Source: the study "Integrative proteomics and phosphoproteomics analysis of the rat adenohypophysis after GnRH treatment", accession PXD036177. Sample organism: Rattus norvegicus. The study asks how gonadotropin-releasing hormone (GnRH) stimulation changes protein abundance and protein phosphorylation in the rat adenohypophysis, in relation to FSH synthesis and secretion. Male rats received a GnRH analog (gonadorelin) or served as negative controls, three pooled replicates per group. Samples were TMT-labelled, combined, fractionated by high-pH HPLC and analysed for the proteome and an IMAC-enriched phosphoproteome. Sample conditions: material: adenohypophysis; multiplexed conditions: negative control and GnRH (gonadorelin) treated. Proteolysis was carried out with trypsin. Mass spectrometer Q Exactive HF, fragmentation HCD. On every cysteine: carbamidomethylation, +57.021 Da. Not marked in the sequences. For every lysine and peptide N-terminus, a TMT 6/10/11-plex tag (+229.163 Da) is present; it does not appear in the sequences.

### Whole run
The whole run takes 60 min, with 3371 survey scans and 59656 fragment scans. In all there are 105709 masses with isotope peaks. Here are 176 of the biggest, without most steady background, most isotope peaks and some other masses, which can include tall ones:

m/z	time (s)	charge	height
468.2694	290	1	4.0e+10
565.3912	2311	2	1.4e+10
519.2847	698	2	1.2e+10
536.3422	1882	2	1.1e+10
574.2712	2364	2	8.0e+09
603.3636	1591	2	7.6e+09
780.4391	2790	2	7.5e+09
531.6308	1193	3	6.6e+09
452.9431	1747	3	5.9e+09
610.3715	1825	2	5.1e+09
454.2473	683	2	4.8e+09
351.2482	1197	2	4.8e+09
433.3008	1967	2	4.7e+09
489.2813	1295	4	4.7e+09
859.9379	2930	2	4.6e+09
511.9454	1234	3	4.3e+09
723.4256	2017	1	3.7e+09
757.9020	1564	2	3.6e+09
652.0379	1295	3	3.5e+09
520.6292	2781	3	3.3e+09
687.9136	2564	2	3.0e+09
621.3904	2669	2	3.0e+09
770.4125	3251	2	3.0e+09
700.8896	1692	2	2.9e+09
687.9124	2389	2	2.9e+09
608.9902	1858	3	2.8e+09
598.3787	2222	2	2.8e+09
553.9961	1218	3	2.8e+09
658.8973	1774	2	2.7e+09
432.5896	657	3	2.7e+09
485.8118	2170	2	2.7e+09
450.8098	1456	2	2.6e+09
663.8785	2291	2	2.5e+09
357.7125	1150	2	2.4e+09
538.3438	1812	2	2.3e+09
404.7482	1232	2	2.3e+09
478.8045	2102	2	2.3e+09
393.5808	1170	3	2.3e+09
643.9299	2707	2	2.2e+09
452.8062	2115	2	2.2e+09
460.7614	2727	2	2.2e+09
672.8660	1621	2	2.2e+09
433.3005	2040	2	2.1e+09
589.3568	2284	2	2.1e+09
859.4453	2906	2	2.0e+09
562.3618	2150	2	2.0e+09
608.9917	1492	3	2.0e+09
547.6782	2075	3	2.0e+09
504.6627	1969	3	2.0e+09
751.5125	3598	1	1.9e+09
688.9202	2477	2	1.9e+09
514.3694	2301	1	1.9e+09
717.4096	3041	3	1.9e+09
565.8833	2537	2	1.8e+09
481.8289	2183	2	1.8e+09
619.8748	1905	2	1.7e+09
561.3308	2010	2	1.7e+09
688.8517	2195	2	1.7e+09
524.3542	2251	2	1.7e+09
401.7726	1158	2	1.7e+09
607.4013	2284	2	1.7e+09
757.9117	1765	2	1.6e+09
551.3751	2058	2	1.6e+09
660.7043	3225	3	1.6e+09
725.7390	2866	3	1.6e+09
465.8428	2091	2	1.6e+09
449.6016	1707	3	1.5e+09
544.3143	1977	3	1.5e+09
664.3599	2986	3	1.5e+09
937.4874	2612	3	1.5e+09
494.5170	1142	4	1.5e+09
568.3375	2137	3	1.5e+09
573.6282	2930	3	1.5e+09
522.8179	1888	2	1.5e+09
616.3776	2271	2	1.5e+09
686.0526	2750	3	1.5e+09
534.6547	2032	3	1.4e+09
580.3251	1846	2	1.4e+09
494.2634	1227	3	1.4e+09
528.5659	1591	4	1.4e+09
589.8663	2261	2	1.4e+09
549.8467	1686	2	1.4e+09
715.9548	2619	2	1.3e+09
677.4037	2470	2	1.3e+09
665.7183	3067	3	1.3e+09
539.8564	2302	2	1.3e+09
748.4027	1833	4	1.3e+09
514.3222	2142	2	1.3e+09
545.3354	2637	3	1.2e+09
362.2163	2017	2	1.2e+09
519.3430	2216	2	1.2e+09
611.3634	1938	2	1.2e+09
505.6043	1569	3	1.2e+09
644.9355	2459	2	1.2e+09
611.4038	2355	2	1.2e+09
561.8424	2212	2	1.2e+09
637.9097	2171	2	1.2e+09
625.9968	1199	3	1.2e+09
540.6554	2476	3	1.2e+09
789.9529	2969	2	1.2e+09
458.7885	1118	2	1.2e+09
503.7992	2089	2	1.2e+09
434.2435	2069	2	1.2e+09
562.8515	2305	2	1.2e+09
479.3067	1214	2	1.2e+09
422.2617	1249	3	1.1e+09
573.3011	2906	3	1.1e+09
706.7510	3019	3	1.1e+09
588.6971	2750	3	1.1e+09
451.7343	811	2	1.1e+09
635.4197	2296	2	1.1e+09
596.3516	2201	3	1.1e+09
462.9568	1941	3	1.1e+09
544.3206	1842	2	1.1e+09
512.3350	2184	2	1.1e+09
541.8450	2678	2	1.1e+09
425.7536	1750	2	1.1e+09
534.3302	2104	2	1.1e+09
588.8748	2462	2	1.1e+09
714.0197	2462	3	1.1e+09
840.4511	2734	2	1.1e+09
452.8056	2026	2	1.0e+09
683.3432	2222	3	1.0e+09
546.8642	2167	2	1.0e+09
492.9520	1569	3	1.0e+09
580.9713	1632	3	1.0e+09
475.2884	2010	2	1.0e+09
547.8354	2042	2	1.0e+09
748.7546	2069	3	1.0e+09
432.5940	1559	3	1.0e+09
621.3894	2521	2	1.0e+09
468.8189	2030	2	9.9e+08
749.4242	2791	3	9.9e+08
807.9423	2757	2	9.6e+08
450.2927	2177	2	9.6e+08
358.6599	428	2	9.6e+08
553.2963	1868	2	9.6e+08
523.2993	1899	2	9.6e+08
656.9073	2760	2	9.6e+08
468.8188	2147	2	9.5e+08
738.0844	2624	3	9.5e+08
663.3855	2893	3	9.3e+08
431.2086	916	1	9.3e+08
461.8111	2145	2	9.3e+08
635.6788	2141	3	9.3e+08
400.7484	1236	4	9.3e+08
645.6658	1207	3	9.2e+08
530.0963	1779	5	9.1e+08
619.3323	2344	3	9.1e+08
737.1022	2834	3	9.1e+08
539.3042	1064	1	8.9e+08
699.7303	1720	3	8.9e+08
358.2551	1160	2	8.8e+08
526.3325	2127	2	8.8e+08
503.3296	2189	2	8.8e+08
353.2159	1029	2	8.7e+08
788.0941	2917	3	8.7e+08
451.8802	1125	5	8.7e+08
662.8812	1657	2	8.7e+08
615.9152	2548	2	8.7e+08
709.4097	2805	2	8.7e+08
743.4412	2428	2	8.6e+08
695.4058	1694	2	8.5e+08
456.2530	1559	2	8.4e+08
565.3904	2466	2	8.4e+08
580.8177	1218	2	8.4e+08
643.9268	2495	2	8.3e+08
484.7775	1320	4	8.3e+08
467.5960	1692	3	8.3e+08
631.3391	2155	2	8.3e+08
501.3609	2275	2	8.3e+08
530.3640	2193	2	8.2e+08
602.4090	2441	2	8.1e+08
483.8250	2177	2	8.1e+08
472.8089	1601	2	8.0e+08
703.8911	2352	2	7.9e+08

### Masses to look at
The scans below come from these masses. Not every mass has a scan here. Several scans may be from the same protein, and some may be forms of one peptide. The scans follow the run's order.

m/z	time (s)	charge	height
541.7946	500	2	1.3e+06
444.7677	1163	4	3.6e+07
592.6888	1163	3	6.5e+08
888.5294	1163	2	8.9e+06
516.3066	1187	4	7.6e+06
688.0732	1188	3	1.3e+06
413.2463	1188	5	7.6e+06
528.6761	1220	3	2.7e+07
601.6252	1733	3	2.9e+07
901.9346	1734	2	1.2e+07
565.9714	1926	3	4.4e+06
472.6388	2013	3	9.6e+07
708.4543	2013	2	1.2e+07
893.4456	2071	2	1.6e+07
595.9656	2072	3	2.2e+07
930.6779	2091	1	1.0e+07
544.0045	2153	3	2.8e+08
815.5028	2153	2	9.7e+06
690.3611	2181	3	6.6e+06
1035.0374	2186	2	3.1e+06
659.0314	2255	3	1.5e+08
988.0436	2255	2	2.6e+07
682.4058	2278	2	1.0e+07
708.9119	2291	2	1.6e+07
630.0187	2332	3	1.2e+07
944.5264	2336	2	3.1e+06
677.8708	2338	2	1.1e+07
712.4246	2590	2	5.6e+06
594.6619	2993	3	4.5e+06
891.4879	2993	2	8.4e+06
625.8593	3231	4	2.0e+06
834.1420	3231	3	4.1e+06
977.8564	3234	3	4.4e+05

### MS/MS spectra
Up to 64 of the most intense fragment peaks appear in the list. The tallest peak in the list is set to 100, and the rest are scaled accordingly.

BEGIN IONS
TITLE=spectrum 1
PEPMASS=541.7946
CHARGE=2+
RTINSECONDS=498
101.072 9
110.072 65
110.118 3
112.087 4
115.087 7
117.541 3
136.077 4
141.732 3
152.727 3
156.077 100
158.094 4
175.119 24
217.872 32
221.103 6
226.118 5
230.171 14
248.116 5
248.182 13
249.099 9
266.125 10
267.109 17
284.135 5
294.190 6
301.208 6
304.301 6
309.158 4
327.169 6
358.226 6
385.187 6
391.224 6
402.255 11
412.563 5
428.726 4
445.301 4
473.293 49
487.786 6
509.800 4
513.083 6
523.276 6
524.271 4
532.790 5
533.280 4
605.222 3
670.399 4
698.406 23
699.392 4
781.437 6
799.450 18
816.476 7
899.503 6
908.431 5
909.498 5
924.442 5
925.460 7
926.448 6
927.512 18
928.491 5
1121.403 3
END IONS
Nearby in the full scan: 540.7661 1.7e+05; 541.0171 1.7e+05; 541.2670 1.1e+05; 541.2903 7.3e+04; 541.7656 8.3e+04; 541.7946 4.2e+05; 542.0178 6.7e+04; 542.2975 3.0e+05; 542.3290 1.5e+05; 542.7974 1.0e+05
Candidate sequences: {"ATAPQTQH": "99%"}
Source protein: Elongation factor 1-delta (Eef1d, Q68FR9)
Assignments:
156.077 y1
284.135 y2
385.187 y3
301.208 b1
402.255 b2
473.293 b3
698.406 b5
799.450 b6
927.512 b7
266.125 y2-18
267.109 y2-17
248.116 y4-18^2
781.437 b6-18
909.498 b7-18
445.301 a3
532.790 precursor-18^2
533.280 precursor-17^2
226.118 internal PQ
309.158 internal PQT-18
327.169 internal PQT
101.072 imm. Q
110.072 imm. H
230.171 intact tag

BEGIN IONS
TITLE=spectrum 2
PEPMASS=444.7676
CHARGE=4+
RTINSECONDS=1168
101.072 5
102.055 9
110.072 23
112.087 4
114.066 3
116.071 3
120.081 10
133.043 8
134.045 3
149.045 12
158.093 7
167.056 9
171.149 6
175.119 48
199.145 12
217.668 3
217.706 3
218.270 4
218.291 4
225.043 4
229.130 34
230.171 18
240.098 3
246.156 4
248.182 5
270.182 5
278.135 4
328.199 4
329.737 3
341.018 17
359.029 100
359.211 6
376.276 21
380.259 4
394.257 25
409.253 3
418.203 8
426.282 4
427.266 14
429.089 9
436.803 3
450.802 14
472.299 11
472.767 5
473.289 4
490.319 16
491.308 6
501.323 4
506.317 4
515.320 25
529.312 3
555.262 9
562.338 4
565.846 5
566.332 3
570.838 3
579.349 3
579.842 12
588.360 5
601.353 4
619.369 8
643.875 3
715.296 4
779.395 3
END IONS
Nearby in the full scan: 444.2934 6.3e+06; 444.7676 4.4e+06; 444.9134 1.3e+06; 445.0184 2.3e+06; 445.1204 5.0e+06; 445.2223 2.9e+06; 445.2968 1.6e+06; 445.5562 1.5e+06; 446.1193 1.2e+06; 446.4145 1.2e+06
Candidate sequences: {"AKEIEEQNK": "99%"}
Source protein: Prolactin (Prl, P01237)
Assignments:
376.276 y1
490.319 y2
329.737 b2^2
394.257 b3^2
450.802 b4^2
515.320 b5^2
579.842 b6^2
643.875 b7^2
473.289 y2-17
601.353 y3-17
506.317 b5-18^2
570.838 b6-18^2
101.072 imm. Q
102.055 imm. E
230.171 intact tag

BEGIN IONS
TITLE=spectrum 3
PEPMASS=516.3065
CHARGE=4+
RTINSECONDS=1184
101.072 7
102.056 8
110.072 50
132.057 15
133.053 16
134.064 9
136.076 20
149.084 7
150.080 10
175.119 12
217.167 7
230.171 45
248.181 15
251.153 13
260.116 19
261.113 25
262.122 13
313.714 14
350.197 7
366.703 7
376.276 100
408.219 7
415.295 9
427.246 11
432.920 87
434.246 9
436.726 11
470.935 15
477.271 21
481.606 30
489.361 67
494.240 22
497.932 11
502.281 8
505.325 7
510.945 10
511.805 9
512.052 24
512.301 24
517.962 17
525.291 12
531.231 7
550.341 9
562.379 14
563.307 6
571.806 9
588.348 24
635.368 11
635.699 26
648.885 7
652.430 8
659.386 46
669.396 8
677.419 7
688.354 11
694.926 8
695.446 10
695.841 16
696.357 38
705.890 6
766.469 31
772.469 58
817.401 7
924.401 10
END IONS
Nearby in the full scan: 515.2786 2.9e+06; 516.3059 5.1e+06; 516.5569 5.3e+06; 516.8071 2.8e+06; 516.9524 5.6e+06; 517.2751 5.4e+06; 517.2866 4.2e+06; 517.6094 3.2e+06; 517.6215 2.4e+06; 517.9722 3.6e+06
Candidate sequences: {"RDSHKVDNYLK": "95%"}
Source protein: Prolactin (Prl, P01237)
Assignments:
376.276 y1
489.361 y2
652.430 y3
766.469 y4
251.153 b2^2
648.885 b7^2
432.920 b7^3
705.890 b8^2
470.935 b8^3
525.291 b9^3
511.805 precursor-18^4
512.052 precursor-17^4
110.072 imm. H
136.076 imm. Y
230.171 intact tag
512.301 precursor-17^4 isotope

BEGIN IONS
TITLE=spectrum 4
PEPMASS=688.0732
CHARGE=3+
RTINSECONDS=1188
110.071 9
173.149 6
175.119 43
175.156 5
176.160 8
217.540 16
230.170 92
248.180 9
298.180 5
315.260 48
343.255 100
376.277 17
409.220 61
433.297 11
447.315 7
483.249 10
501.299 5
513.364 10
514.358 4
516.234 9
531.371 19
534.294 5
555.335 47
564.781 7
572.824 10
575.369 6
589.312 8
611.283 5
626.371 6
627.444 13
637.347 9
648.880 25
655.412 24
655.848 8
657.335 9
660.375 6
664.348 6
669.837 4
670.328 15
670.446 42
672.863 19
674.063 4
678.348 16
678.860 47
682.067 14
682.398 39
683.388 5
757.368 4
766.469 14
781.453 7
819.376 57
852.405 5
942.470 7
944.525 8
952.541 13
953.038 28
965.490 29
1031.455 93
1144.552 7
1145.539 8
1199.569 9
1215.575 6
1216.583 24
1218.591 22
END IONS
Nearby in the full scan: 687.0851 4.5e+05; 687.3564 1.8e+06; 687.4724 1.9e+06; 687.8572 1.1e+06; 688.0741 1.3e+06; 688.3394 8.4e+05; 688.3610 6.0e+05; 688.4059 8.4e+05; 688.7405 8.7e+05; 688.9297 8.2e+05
Same neutral mass as scan 3, in a different charge state and at about the same time. The peaks in common include scan 3's b7^2, y1 and y4.
Candidate sequences: {"RDSHKVDNYLK": "90%"}
Source protein: Prolactin (Prl, P01237)
Assignments:
376.277 y1
766.469 y4
781.453 y9^2
501.299 b2
648.880 b7^2
682.067 precursor-18^3
682.398 precursor-17^3
110.071 imm. H
230.170 intact tag
Probable second peptide in the scan: LPDAHSDYAR/2 at m/z 687.35, with y1 175.119, y3 409.220, b3 555.335, y5 611.283, b4 626.371, y7 819.376, b7 965.490, y9 1031.455

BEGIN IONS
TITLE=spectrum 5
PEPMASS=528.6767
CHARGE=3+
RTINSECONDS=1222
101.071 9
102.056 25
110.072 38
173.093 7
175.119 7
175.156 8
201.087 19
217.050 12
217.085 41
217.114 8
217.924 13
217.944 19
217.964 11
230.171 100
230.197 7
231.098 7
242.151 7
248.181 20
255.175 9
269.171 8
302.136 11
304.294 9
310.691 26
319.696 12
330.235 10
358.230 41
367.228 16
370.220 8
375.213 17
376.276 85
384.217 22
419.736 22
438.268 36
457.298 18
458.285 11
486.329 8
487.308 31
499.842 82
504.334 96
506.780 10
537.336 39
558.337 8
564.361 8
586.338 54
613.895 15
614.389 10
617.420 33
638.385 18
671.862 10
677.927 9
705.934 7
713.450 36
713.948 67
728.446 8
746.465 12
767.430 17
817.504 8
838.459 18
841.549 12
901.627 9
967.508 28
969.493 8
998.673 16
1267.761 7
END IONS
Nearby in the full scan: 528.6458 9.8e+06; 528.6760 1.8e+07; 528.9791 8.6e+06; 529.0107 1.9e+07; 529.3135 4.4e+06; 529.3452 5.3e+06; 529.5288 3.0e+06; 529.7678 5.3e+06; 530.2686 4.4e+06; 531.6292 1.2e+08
Candidate sequences: {"QVEPPAKK": "98%"}
Source protein: Elongation factor 1-delta (Eef1d, Q68FR9)
Assignments:
376.276 y1
901.627 y4
998.673 y5
499.842 y5^2
564.361 y6^2
613.895 y7^2
358.230 b1
457.298 b2
586.338 b3
330.235 a1
558.337 a3
101.071 imm. Q
102.056 imm. E
230.171 intact tag

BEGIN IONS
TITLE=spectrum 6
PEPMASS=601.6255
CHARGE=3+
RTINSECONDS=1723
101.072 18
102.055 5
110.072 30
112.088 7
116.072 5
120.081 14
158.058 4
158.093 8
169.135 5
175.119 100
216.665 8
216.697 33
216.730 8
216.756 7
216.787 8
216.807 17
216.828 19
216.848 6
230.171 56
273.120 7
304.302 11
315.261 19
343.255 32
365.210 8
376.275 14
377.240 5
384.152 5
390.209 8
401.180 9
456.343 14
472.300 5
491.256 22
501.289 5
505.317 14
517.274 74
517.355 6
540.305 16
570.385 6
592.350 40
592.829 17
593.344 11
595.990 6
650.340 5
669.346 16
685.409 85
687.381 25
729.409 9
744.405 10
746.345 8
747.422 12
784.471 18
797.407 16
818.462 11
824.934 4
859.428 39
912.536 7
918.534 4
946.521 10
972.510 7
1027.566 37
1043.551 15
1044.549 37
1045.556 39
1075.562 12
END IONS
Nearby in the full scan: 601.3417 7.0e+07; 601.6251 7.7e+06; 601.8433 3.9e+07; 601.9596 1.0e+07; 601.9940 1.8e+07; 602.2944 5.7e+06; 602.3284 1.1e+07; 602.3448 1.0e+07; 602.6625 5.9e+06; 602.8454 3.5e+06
Candidate sequences: {"FYEQM(ox)N(deam)GPVTAGSR": "90%"}
Source protein: Elongation factor 1-delta (Eef1d, Q68FR9)
Assignments:
175.119 y1
390.209 y4
491.256 y5
687.381 y7
744.405 y8
859.428 y9
377.240 b1
540.305 b2
669.346 b3
797.407 b4
158.093 y1-17
101.072 imm. Q
102.055 imm. E
112.088 imm. R-17
120.081 imm. F
230.171 intact tag

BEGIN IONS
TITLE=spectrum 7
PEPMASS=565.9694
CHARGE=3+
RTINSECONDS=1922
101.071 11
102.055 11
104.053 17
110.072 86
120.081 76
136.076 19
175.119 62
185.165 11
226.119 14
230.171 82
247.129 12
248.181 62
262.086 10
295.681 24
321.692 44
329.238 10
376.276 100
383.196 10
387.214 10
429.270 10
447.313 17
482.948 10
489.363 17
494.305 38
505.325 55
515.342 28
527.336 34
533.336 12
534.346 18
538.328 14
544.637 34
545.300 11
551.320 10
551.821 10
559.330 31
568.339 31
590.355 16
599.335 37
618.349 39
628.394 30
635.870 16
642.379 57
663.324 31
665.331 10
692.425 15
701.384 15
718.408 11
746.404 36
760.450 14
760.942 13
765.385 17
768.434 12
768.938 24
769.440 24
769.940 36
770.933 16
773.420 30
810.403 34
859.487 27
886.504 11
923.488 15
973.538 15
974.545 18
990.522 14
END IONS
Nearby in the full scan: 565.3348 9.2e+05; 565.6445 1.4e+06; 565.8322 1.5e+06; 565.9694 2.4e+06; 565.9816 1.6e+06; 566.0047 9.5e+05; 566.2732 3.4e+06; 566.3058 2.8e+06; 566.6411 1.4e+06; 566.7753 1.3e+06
Candidate sequences: {"M(ox)ATNFLMHEK": "99%"}
Source protein: Elongation factor 1-delta (Eef1d, Q68FR9)
Assignments:
376.276 y1
505.325 y2
642.379 y3
321.692 y3^2
773.420 y4
387.214 y4^2
886.504 y5
810.403 b5
923.488 b6
599.335 b4-64
746.404 b5-64
859.487 b6-64
544.637 precursor-64^3
102.055 imm. E
104.053 imm. M
110.072 imm. H
120.081 imm. F
230.171 intact tag

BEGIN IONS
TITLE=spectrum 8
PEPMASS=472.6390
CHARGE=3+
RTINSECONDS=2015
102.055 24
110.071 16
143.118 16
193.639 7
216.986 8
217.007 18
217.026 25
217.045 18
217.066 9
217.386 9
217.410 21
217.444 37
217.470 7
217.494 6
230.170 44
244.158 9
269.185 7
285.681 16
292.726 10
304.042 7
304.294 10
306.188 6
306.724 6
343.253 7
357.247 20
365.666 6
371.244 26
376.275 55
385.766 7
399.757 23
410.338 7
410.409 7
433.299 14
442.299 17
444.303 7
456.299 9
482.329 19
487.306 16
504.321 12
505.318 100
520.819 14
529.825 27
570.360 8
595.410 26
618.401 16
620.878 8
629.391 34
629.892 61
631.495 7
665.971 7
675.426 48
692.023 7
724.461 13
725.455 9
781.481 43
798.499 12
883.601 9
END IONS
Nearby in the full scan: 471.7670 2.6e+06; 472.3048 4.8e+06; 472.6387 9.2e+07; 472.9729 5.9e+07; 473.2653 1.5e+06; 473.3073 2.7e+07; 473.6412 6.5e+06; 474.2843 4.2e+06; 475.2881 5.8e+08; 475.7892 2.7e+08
Candidate sequences: {"RLLEGIEK": "99%"}
Source protein: Prolactin (Prl, P01237)
Assignments:
376.275 y1
505.318 y2
618.401 y3
675.426 y4
193.639 b1^2
306.724 b3^2
371.244 b4^2
798.499 b5
399.757 b5^2
456.299 b6^2
520.819 b7^2
487.306 y2-18
244.158 y2-18^2
482.329 b2-17
595.410 b3-17
724.461 b4-17
781.481 b5-17
102.055 imm. E
230.170 intact tag

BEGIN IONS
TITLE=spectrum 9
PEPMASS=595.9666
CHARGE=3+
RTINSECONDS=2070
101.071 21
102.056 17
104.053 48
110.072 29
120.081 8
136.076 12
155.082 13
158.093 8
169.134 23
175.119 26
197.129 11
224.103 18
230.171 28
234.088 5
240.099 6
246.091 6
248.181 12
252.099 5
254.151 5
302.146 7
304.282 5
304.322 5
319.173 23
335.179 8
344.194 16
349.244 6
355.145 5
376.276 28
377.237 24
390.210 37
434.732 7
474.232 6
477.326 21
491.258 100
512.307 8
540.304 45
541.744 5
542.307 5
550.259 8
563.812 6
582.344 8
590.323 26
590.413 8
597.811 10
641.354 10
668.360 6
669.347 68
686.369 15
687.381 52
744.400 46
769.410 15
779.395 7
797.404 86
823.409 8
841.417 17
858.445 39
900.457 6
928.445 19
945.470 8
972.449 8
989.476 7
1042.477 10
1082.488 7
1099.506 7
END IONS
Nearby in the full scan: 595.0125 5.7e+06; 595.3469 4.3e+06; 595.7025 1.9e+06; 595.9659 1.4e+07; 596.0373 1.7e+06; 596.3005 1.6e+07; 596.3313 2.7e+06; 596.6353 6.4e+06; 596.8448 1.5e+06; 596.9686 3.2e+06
Against scan 6, this peptide measures about 16.98 Da lighter. Recurring here: scan 6's b2, b3, b4, y1, y4, y5, y7 and y8.
Candidate sequences: {"FYEQMNGPVTAGSR": "99%"}
Source protein: Elongation factor 1-delta (Eef1d, Q68FR9)
Assignments:
175.119 y1
319.173 y3
390.210 y4
491.258 y5
590.323 y6
687.381 y7
344.194 y7^2
744.400 y8
858.445 y9
989.476 y10
377.237 b1
540.304 b2
669.347 b3
797.404 b4
928.445 b5
1042.477 b6
1099.506 b7
158.093 y1-17
302.146 y3-17
474.232 y5-17
841.417 y9-17
972.449 y10-17
779.395 b4-18
1082.488 b7-17
349.244 a1
512.307 a2
641.354 a3
769.410 a4
155.082 internal GP
169.134 internal PV-28
197.129 internal PV
246.091 internal MN
254.151 internal GPV
101.071 imm. Q
102.056 imm. E
104.053 imm. M
120.081 imm. F
136.076 imm. Y
230.171 intact tag

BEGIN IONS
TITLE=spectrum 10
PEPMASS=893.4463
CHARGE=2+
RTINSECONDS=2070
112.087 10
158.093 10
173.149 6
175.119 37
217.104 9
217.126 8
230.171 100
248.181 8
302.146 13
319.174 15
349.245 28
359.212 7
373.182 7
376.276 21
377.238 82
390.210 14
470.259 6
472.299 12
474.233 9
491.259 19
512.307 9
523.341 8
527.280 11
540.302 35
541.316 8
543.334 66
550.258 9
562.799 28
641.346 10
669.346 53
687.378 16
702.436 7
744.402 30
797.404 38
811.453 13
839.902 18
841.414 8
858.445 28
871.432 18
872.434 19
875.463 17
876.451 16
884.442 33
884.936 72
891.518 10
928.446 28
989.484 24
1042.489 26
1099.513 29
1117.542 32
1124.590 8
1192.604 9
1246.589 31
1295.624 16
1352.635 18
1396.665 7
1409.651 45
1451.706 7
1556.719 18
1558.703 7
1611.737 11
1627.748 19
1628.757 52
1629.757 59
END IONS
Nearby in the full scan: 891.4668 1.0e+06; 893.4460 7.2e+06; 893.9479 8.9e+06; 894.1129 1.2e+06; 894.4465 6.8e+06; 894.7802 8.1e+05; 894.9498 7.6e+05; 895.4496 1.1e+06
Same neutral mass as scan 9, in a different charge state and at about the same time. Recurring here: scan 9's y1, y3, y4, y5, y7, y8, y9 and y10.
Candidate sequences: {"FYEQMNGPVTAGSR": "99%"}
Source protein: Elongation factor 1-delta (Eef1d, Q68FR9)
Assignments:
175.119 y1
319.174 y3
390.210 y4
491.259 y5
687.378 y7
744.402 y8
858.445 y9
989.484 y10
1117.542 y11
1246.589 y12
1409.651 y13
377.238 b1
540.302 b2
669.346 b3
797.404 b4
928.446 b5
1042.489 b6
1099.513 b7
1295.624 b9
1396.665 b10
158.093 y1-17
302.146 y3-17
373.182 y4-17
474.233 y5-17
841.414 y9-17
349.245 a1
512.307 a2
641.346 a3
884.442 precursor-18^2
884.936 precursor-17^2
112.087 imm. R-17
230.171 intact tag

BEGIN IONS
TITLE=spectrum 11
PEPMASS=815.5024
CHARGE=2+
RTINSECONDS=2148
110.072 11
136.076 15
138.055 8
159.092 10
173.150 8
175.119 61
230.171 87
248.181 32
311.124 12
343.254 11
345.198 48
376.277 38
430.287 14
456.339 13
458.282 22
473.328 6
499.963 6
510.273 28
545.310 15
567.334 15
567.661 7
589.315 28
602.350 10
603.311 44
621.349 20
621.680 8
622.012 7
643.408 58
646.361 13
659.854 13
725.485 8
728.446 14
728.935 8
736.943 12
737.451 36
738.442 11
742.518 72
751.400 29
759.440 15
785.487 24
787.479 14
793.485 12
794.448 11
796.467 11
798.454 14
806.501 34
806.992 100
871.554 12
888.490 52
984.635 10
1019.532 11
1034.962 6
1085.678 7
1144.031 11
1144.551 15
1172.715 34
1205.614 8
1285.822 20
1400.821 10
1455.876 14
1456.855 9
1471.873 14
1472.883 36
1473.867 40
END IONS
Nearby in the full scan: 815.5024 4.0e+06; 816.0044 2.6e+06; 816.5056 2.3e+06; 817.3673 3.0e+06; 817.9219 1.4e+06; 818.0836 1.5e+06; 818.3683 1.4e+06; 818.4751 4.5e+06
Candidate sequences: {"DISTLEPLKR": "99%"}
Source protein: Acidic leucine-rich nuclear phosphoprotein 32 family member B (Anp32b, Q9EST6)
Assignments:
175.119 y1
742.518 y4
871.554 y5
984.635 y6
1085.678 y7
1172.715 y8
1285.822 y9
643.408 y9^2
345.198 b1
458.282 b2
545.310 b3
646.361 b4
759.440 b5
888.490 b6
1455.876 b9
728.446 b9^2
725.485 y4-17
430.287 a2
806.501 precursor-18^2
806.992 precursor-17^2
230.171 intact tag

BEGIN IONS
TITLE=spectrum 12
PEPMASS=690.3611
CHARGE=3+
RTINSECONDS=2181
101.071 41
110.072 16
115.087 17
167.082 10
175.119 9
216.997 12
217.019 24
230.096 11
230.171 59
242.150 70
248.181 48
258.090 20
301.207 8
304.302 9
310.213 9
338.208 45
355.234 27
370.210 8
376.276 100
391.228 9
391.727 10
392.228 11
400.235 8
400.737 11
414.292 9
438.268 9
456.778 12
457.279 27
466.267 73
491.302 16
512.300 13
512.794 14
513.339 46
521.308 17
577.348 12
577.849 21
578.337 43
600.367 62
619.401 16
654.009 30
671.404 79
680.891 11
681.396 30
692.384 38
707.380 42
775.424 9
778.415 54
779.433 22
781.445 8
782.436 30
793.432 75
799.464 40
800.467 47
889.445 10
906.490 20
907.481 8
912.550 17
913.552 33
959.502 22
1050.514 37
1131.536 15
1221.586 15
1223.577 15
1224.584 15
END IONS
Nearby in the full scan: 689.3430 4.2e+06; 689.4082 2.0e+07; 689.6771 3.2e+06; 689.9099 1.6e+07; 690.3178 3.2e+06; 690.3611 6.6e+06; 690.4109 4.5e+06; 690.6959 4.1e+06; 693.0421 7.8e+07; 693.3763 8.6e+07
Candidate sequences: {"AIYDTPCIQAESDK": "99%"}
Source protein: 26S proteasome non-ATPase regulatory subunit 12 (Psmd12, Q5XIC6)
Assignments:
376.276 y1
491.302 y2
578.337 y3
707.380 y4
778.415 y5
301.207 b1
414.292 b2
577.348 b3
692.384 b4
793.432 b5
1050.514 b7
889.445 y6-17
775.424 b5-18
101.071 imm. Q
230.171 intact tag

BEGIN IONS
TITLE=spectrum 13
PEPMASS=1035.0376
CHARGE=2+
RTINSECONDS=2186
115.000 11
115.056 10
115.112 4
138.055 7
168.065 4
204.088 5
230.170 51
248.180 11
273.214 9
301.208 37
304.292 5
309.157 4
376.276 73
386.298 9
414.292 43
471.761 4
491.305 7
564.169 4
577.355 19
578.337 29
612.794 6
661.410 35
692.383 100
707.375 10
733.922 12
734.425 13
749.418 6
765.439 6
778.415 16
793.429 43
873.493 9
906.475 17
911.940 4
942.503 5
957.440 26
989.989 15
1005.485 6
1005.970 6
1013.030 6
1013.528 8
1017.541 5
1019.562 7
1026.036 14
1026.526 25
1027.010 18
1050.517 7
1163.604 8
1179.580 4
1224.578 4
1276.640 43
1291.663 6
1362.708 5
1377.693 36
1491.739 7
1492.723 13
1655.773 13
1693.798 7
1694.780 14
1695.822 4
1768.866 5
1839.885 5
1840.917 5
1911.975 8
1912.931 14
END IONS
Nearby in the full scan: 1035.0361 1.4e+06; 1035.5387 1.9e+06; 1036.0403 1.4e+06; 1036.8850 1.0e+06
The same neutral mass as scan 12, in a different charge state and at about the same time. Recurring here: that scan's b4, b5, b7, y1, y2, y3, y4 and y5.
Candidate sequences: {"AIYDTPCIQAESDK": "99%"}
Source protein: 26S proteasome non-ATPase regulatory subunit 12 (Psmd12, Q5XIC6)
Assignments:
376.276 y1
491.305 y2
578.337 y3
707.375 y4
778.415 y5
906.475 y6
1019.562 y7
1179.580 y8
1276.640 y9
1377.693 y10
1492.723 y11
1655.773 y12
1768.866 y13
301.208 b1
414.292 b2
577.355 b3
692.383 b4
793.429 b5
1050.517 b7
1163.604 b8
1291.663 b9
1362.708 b10
1491.739 b11
1693.798 b13
273.214 a1
386.298 a2
765.439 a5
1026.036 precursor-18^2
1026.526 precursor-17^2
230.170 intact tag

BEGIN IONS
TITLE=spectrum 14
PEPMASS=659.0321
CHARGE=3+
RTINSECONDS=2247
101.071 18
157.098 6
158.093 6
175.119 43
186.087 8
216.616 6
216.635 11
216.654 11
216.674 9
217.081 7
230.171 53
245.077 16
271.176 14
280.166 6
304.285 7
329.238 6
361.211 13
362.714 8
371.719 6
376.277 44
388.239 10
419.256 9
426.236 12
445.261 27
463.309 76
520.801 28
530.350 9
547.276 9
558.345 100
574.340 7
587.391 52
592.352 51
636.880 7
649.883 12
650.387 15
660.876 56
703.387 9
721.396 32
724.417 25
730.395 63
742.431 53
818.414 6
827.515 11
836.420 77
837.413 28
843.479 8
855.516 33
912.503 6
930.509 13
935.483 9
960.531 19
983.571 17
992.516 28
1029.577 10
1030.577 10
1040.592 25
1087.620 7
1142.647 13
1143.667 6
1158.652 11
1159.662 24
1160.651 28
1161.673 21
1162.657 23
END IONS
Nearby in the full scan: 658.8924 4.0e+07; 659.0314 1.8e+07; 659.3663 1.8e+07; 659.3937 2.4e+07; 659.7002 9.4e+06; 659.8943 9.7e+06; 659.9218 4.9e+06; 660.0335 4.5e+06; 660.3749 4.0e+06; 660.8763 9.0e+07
Candidate sequences: {"SQLPSLQGVDEESK": "99%"}
Source protein: Prolactin (Prl, P01237)
Assignments:
376.277 y1
463.309 y2
592.352 y3
721.396 y4
836.420 y5
935.483 y6
992.516 y7
445.261 b2
558.345 b3
742.431 b5
855.516 b6
983.571 b7
1040.592 b8
574.340 y3-18
703.387 y4-18
818.414 y5-18
724.417 b5-18
530.350 a3
827.515 a6
157.098 internal GV
158.093 internal QG-28
186.087 internal QG
217.081 internal ES
245.077 internal DE
426.236 internal QLPS
101.071 imm. Q
230.171 intact tag

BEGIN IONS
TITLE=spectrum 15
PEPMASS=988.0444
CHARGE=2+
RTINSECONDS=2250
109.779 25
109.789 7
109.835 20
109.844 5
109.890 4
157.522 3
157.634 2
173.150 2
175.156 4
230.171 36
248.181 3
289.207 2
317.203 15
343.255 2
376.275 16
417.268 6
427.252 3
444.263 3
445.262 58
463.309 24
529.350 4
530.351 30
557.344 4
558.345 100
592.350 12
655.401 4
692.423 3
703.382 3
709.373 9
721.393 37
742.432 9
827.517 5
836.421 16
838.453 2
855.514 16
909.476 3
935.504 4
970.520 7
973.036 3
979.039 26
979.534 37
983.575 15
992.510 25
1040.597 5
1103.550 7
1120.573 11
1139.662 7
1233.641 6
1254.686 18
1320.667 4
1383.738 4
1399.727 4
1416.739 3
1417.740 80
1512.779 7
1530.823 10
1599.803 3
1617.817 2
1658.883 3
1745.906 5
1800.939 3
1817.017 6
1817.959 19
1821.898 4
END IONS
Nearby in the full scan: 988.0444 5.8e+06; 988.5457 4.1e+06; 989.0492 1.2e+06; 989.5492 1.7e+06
Same neutral mass as scan 14, in a different charge state and at about the same time. The peaks in common include scan 14's b7, b8, y1, y2, y3, y4, y5 and y7.
Candidate sequences: {"SQLPSLQGVDEESK": "99%"}
Source protein: Prolactin (Prl, P01237)
Assignments:
376.275 y1
463.309 y2
592.350 y3
721.393 y4
836.421 y5
992.510 y7
1120.573 y8
1233.641 y9
1417.740 y11
709.373 y11^2
1530.823 y12
1658.883 y13
317.203 b1
445.262 b2
558.345 b3
655.401 b4
742.432 b5
855.514 b6
983.575 b7
1040.597 b8
1139.662 b9
1254.686 b10
1383.738 b11
1512.779 b12
1599.803 b13
703.382 y4-18
1103.550 y8-17
1399.727 y11-18
427.252 b2-18
289.207 a1
417.268 a2
530.351 a3
827.517 a6
979.039 precursor-18^2
979.534 precursor-17^2
230.171 intact tag

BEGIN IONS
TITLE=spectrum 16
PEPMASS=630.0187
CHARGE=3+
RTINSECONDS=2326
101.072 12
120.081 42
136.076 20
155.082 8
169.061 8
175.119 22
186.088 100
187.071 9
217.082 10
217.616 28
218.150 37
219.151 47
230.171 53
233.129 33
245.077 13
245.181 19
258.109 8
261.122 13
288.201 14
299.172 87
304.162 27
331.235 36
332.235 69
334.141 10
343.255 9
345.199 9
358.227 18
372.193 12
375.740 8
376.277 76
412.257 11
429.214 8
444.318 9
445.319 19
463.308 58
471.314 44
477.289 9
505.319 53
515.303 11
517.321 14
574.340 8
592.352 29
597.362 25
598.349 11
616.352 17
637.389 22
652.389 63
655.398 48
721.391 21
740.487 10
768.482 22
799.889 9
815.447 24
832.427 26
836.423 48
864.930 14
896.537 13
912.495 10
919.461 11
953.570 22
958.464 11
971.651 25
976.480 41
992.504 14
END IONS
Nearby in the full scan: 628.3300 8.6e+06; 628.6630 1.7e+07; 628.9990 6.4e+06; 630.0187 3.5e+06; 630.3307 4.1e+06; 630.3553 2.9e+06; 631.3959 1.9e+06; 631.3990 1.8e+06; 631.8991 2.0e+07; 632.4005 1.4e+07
Relative to scan 15, this peptide measures about 87.04 Da lighter. Recurring here: that scan's y1, y2, y3, y4, y5 and y7. Moved by the same mass: scan 15's b2 to 358.227 (b1 here), b3 to 471.314 (b2 here), b5 to 655.398 (b4 here), b6 to 768.482 (b5 here), b7 to 896.537 (b6 here).
Candidate sequences: {"QLPSLQGVDEESK": "99%"}
Source protein: Prolactin (Prl, P01237)
Assignments:
376.277 y1
463.308 y2
592.352 y3
721.391 y4
836.423 y5
992.504 y7
358.227 b1
471.314 b2
655.398 b4
768.482 b5
896.537 b6
953.570 b7
574.340 y3-18
637.389 b4-18
740.487 a5
299.172 internal LQG
101.072 imm. Q
230.171 intact tag

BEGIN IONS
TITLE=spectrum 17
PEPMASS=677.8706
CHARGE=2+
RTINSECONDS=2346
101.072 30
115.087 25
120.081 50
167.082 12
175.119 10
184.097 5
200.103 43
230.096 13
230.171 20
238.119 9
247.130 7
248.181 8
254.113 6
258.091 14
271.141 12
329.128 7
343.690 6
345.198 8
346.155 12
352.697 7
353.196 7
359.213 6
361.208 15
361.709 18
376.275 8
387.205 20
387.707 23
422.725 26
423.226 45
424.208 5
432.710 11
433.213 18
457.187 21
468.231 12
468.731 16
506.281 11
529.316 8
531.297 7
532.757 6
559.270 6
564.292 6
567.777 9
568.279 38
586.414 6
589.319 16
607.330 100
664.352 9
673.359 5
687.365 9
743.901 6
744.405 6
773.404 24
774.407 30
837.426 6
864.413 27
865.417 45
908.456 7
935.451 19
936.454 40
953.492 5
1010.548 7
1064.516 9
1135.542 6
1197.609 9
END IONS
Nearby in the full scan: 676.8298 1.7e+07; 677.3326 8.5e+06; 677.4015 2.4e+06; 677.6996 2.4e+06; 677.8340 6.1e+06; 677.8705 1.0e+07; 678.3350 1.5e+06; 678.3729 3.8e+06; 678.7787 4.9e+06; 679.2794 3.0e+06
Candidate sequences: {"DLAFYNNIR": "90%"}
Source protein: Prolactin (Prl, P01237)
Assignments:
175.119 y1
1010.548 y8
345.198 b1
529.316 b3
953.492 b6
936.454 b6-17
120.081 imm. F
230.171 intact tag

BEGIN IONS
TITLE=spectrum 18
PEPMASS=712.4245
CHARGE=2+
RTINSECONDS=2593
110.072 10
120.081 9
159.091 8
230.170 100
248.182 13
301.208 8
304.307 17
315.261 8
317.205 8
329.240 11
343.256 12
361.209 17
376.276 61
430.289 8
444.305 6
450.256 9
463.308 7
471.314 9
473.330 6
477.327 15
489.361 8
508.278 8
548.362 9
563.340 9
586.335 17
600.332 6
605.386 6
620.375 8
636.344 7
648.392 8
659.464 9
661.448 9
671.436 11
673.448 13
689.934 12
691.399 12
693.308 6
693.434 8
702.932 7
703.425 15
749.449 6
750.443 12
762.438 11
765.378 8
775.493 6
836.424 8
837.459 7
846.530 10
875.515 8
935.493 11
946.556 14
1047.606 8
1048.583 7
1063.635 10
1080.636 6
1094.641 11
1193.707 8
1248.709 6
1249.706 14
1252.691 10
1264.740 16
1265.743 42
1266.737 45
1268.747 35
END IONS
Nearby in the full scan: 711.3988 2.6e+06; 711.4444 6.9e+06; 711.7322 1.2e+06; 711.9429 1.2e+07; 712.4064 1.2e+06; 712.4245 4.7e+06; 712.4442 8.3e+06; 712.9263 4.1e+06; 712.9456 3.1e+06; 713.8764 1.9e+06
Candidate sequences: {"MFQEAVIK": "99%"}
Source protein: EFR3 homolog B (Efr3b, A0A8I5ZM57)
Assignments:
376.276 y1
489.361 y2
659.464 y4
1063.635 y7
361.209 b1
508.278 b2
636.344 b3
765.378 b4
836.424 b5
935.493 b6
1048.583 b7
703.425 precursor-18^2
120.081 imm. F
230.170 intact tag
Probable second peptide in the scan: GYLQALATK/2 at m/z 711.94, with b2 450.256, y2 477.327, y3 548.362, b3 563.340, y4 661.448, b4 691.399, b5 762.438, b6 875.515, b7 946.556, b8 1047.606

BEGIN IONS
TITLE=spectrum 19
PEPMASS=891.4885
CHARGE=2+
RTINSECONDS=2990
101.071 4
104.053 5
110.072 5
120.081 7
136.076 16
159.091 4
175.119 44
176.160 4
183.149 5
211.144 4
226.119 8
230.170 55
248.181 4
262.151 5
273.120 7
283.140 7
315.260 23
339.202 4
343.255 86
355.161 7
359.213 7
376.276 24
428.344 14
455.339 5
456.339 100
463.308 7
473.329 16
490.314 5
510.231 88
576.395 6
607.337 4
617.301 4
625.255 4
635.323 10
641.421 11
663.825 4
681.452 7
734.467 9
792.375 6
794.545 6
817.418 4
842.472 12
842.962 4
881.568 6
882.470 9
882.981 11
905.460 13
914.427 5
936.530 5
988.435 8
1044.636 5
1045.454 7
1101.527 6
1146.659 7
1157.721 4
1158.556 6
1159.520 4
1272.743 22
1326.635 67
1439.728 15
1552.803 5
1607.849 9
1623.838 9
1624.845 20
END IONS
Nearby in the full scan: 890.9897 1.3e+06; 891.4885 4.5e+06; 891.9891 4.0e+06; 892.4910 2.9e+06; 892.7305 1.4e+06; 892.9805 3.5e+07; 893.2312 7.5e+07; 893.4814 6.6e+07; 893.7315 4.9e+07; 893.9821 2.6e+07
Candidate sequences: {"LLPQLSYLDGYDR": "99%"}
Source protein: Acidic leucine-rich nuclear phosphoprotein 32 family member B (Anp32b, Q9EST6)
Assignments:
175.119 y1
510.231 y4
625.255 y5
988.435 y8
1101.527 y9
1326.635 y11
663.825 y11^2
1439.728 y12
343.255 b1
456.339 b2
681.452 b4
794.545 b5
881.568 b6
1044.636 b7
1157.721 b8
1272.743 b9
1607.849 b12
273.120 y2-17
315.260 a1
428.344 a2
882.470 precursor-18^2
882.981 precursor-17^2
183.149 internal LP-28
211.144 internal LP
226.119 internal PQ
339.202 internal LPQ
101.071 imm. Q
136.076 imm. Y
230.170 intact tag

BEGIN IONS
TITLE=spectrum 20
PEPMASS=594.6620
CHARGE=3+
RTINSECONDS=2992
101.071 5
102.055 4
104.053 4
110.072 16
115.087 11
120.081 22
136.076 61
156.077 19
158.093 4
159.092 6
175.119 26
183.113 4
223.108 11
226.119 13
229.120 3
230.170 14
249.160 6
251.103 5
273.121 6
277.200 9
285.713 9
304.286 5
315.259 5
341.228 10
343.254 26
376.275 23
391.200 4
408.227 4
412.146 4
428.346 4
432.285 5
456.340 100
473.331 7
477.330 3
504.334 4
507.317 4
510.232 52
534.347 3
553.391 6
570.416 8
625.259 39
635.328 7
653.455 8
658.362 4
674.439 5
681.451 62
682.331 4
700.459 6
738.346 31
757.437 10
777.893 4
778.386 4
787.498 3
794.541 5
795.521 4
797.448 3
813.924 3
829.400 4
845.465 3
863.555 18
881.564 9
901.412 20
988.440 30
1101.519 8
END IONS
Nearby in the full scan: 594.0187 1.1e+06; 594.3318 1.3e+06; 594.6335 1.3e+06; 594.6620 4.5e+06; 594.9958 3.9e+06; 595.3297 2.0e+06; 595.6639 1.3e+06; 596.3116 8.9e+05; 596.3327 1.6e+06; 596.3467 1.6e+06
The same neutral mass as scan 19, in a different charge state and at about the same time. Recurring here: scan 19's b4, b5, b6, y1, y4, y5, y8 and y9.
Candidate sequences: {"LLPQLSYLDGYDR": "99%"}
Source protein: Acidic leucine-rich nuclear phosphoprotein 32 family member B (Anp32b, Q9EST6)
Assignments:
175.119 y1
510.232 y4
625.259 y5
738.346 y6
901.412 y7
988.440 y8
1101.519 y9
343.254 b1
456.340 b2
553.391 b3
681.451 b4
794.541 b5
881.564 b6
158.093 y1-17
273.121 y2-17
863.555 b6-18
315.259 a1
428.346 a2
653.455 a4
223.108 internal SY-28
226.119 internal PQ
229.120 internal LD
251.103 internal SY
101.071 imm. Q
136.076 imm. Y
230.170 intact tag

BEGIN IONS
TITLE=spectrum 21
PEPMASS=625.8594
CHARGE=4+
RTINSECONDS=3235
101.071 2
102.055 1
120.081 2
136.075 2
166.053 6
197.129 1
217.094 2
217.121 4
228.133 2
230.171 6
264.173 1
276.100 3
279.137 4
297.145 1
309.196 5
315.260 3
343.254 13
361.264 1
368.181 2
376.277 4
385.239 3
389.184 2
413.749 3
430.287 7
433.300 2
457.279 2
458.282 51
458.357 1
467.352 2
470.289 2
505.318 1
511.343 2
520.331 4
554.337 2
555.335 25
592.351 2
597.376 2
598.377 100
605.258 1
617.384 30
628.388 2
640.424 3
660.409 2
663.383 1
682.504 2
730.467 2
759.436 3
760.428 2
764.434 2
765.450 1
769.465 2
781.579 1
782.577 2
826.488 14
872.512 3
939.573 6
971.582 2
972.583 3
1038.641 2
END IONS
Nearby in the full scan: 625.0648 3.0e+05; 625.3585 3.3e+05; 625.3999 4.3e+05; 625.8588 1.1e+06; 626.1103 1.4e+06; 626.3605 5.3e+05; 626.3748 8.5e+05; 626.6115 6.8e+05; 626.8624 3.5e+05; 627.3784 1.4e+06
Candidate sequences: {"SIPLEGLVQSELM(ox)QLPSGK": "98%"}
Source protein: Phenylalanine--tRNA ligase alpha subunit (Farsa, Q505J8)
Assignments:
376.277 y1
433.300 y2
520.331 y3
617.384 y4
309.196 y4^2
730.467 y5
430.287 b2
640.424 b4
769.465 b5
826.488 b6
939.573 b7
1038.641 b8
389.184 internal LM(ox)Q
101.071 imm. Q
102.055 imm. E
230.171 intact tag
Probable second peptide in the scan: LILLVTQVTASEK/3 at m/z 625.07, with y2 505.318, y3 592.351, b4 682.504, y5 764.434, b5 781.579

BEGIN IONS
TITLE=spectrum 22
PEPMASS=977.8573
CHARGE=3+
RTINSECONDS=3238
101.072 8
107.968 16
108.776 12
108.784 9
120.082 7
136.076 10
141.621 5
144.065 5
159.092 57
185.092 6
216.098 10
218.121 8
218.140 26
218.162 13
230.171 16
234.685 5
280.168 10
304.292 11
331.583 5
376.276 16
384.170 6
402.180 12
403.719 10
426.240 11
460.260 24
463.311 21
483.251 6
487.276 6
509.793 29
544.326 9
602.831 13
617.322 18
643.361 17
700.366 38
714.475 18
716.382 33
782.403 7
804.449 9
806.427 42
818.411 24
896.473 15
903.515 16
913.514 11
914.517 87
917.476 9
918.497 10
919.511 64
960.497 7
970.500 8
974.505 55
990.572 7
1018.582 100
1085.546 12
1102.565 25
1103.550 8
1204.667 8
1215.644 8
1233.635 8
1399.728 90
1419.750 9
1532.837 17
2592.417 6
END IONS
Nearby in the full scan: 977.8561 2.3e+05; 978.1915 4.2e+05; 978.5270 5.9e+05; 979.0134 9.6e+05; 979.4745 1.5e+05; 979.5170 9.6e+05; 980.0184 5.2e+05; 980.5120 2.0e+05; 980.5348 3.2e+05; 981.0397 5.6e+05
Candidate sequences: no reliable match

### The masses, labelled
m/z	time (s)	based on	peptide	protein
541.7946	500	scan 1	ATAPQTQH	Eef1d
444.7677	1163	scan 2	AKEIEEQNK	Prl
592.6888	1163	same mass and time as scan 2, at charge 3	AKEIEEQNK	Prl
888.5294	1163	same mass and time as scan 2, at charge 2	AKEIEEQNK	Prl
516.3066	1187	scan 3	RDSHKVDNYLK	Prl
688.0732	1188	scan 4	RDSHKVDNYLK	Prl
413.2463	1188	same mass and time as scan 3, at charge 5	RDSHKVDNYLK	Prl
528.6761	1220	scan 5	QVEPPAKK	Eef1d
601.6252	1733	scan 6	FYEQM(ox)N(deam)GPVTAGSR	Eef1d
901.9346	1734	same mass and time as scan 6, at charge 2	FYEQM(ox)N(deam)GPVTAGSR	Eef1d
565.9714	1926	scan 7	M(ox)ATNFLMHEK	Eef1d
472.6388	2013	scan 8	RLLEGIEK	Prl
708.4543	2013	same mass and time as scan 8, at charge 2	RLLEGIEK	Prl
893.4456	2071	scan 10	FYEQMNGPVTAGSR	Eef1d
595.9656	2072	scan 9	FYEQMNGPVTAGSR	Eef1d
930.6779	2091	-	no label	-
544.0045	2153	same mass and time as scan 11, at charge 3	DISTLEPLKR	Anp32b
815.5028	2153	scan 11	DISTLEPLKR	Anp32b
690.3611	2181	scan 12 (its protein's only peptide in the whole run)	AIYDTPCIQAESDK	Psmd12 (rests on one peptide)
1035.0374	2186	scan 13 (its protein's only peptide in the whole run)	AIYDTPCIQAESDK	Psmd12 (rests on one peptide)
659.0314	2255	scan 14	SQLPSLQGVDEESK	Prl
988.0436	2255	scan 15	SQLPSLQGVDEESK	Prl
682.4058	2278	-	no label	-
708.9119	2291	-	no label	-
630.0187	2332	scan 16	QLPSLQGVDEESK	Prl
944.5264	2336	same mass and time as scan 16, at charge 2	QLPSLQGVDEESK	Prl
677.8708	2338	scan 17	DLAFYNNIR	Prl
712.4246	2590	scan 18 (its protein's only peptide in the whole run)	MFQEAVIK	Efr3b (rests on one peptide)
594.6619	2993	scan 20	LLPQLSYLDGYDR	Anp32b
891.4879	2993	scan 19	LLPQLSYLDGYDR	Anp32b
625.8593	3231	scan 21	SIPLEGLVQSELM(ox)QLPSGK	Farsa
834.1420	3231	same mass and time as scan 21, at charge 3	SIPLEGLVQSELM(ox)QLPSGK	Farsa
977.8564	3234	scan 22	no label	-

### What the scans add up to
- Scans 1, 5, 6, 7, 9 and 10: 4 peptides of Elongation factor 1-delta (Eef1d, Q68FR9). These scans cover residues 1-10, 25-38, 124-131 and 137-144 of its 281 residues.
- Scans 2, 3, 4, 8, 14, 15, 16 and 17: 6 peptides of Prolactin (Prl, P01237). These scans cover residues 143-159, 178-200 and 204-214 of its 226 residues.
- Scans 11, 19 and 20: 2 peptides of Acidic leucine-rich nuclear phosphoprotein 32 family member B (Anp32b, Q9EST6). These scans cover residues 102-111 and 138-150 of its 272 residues.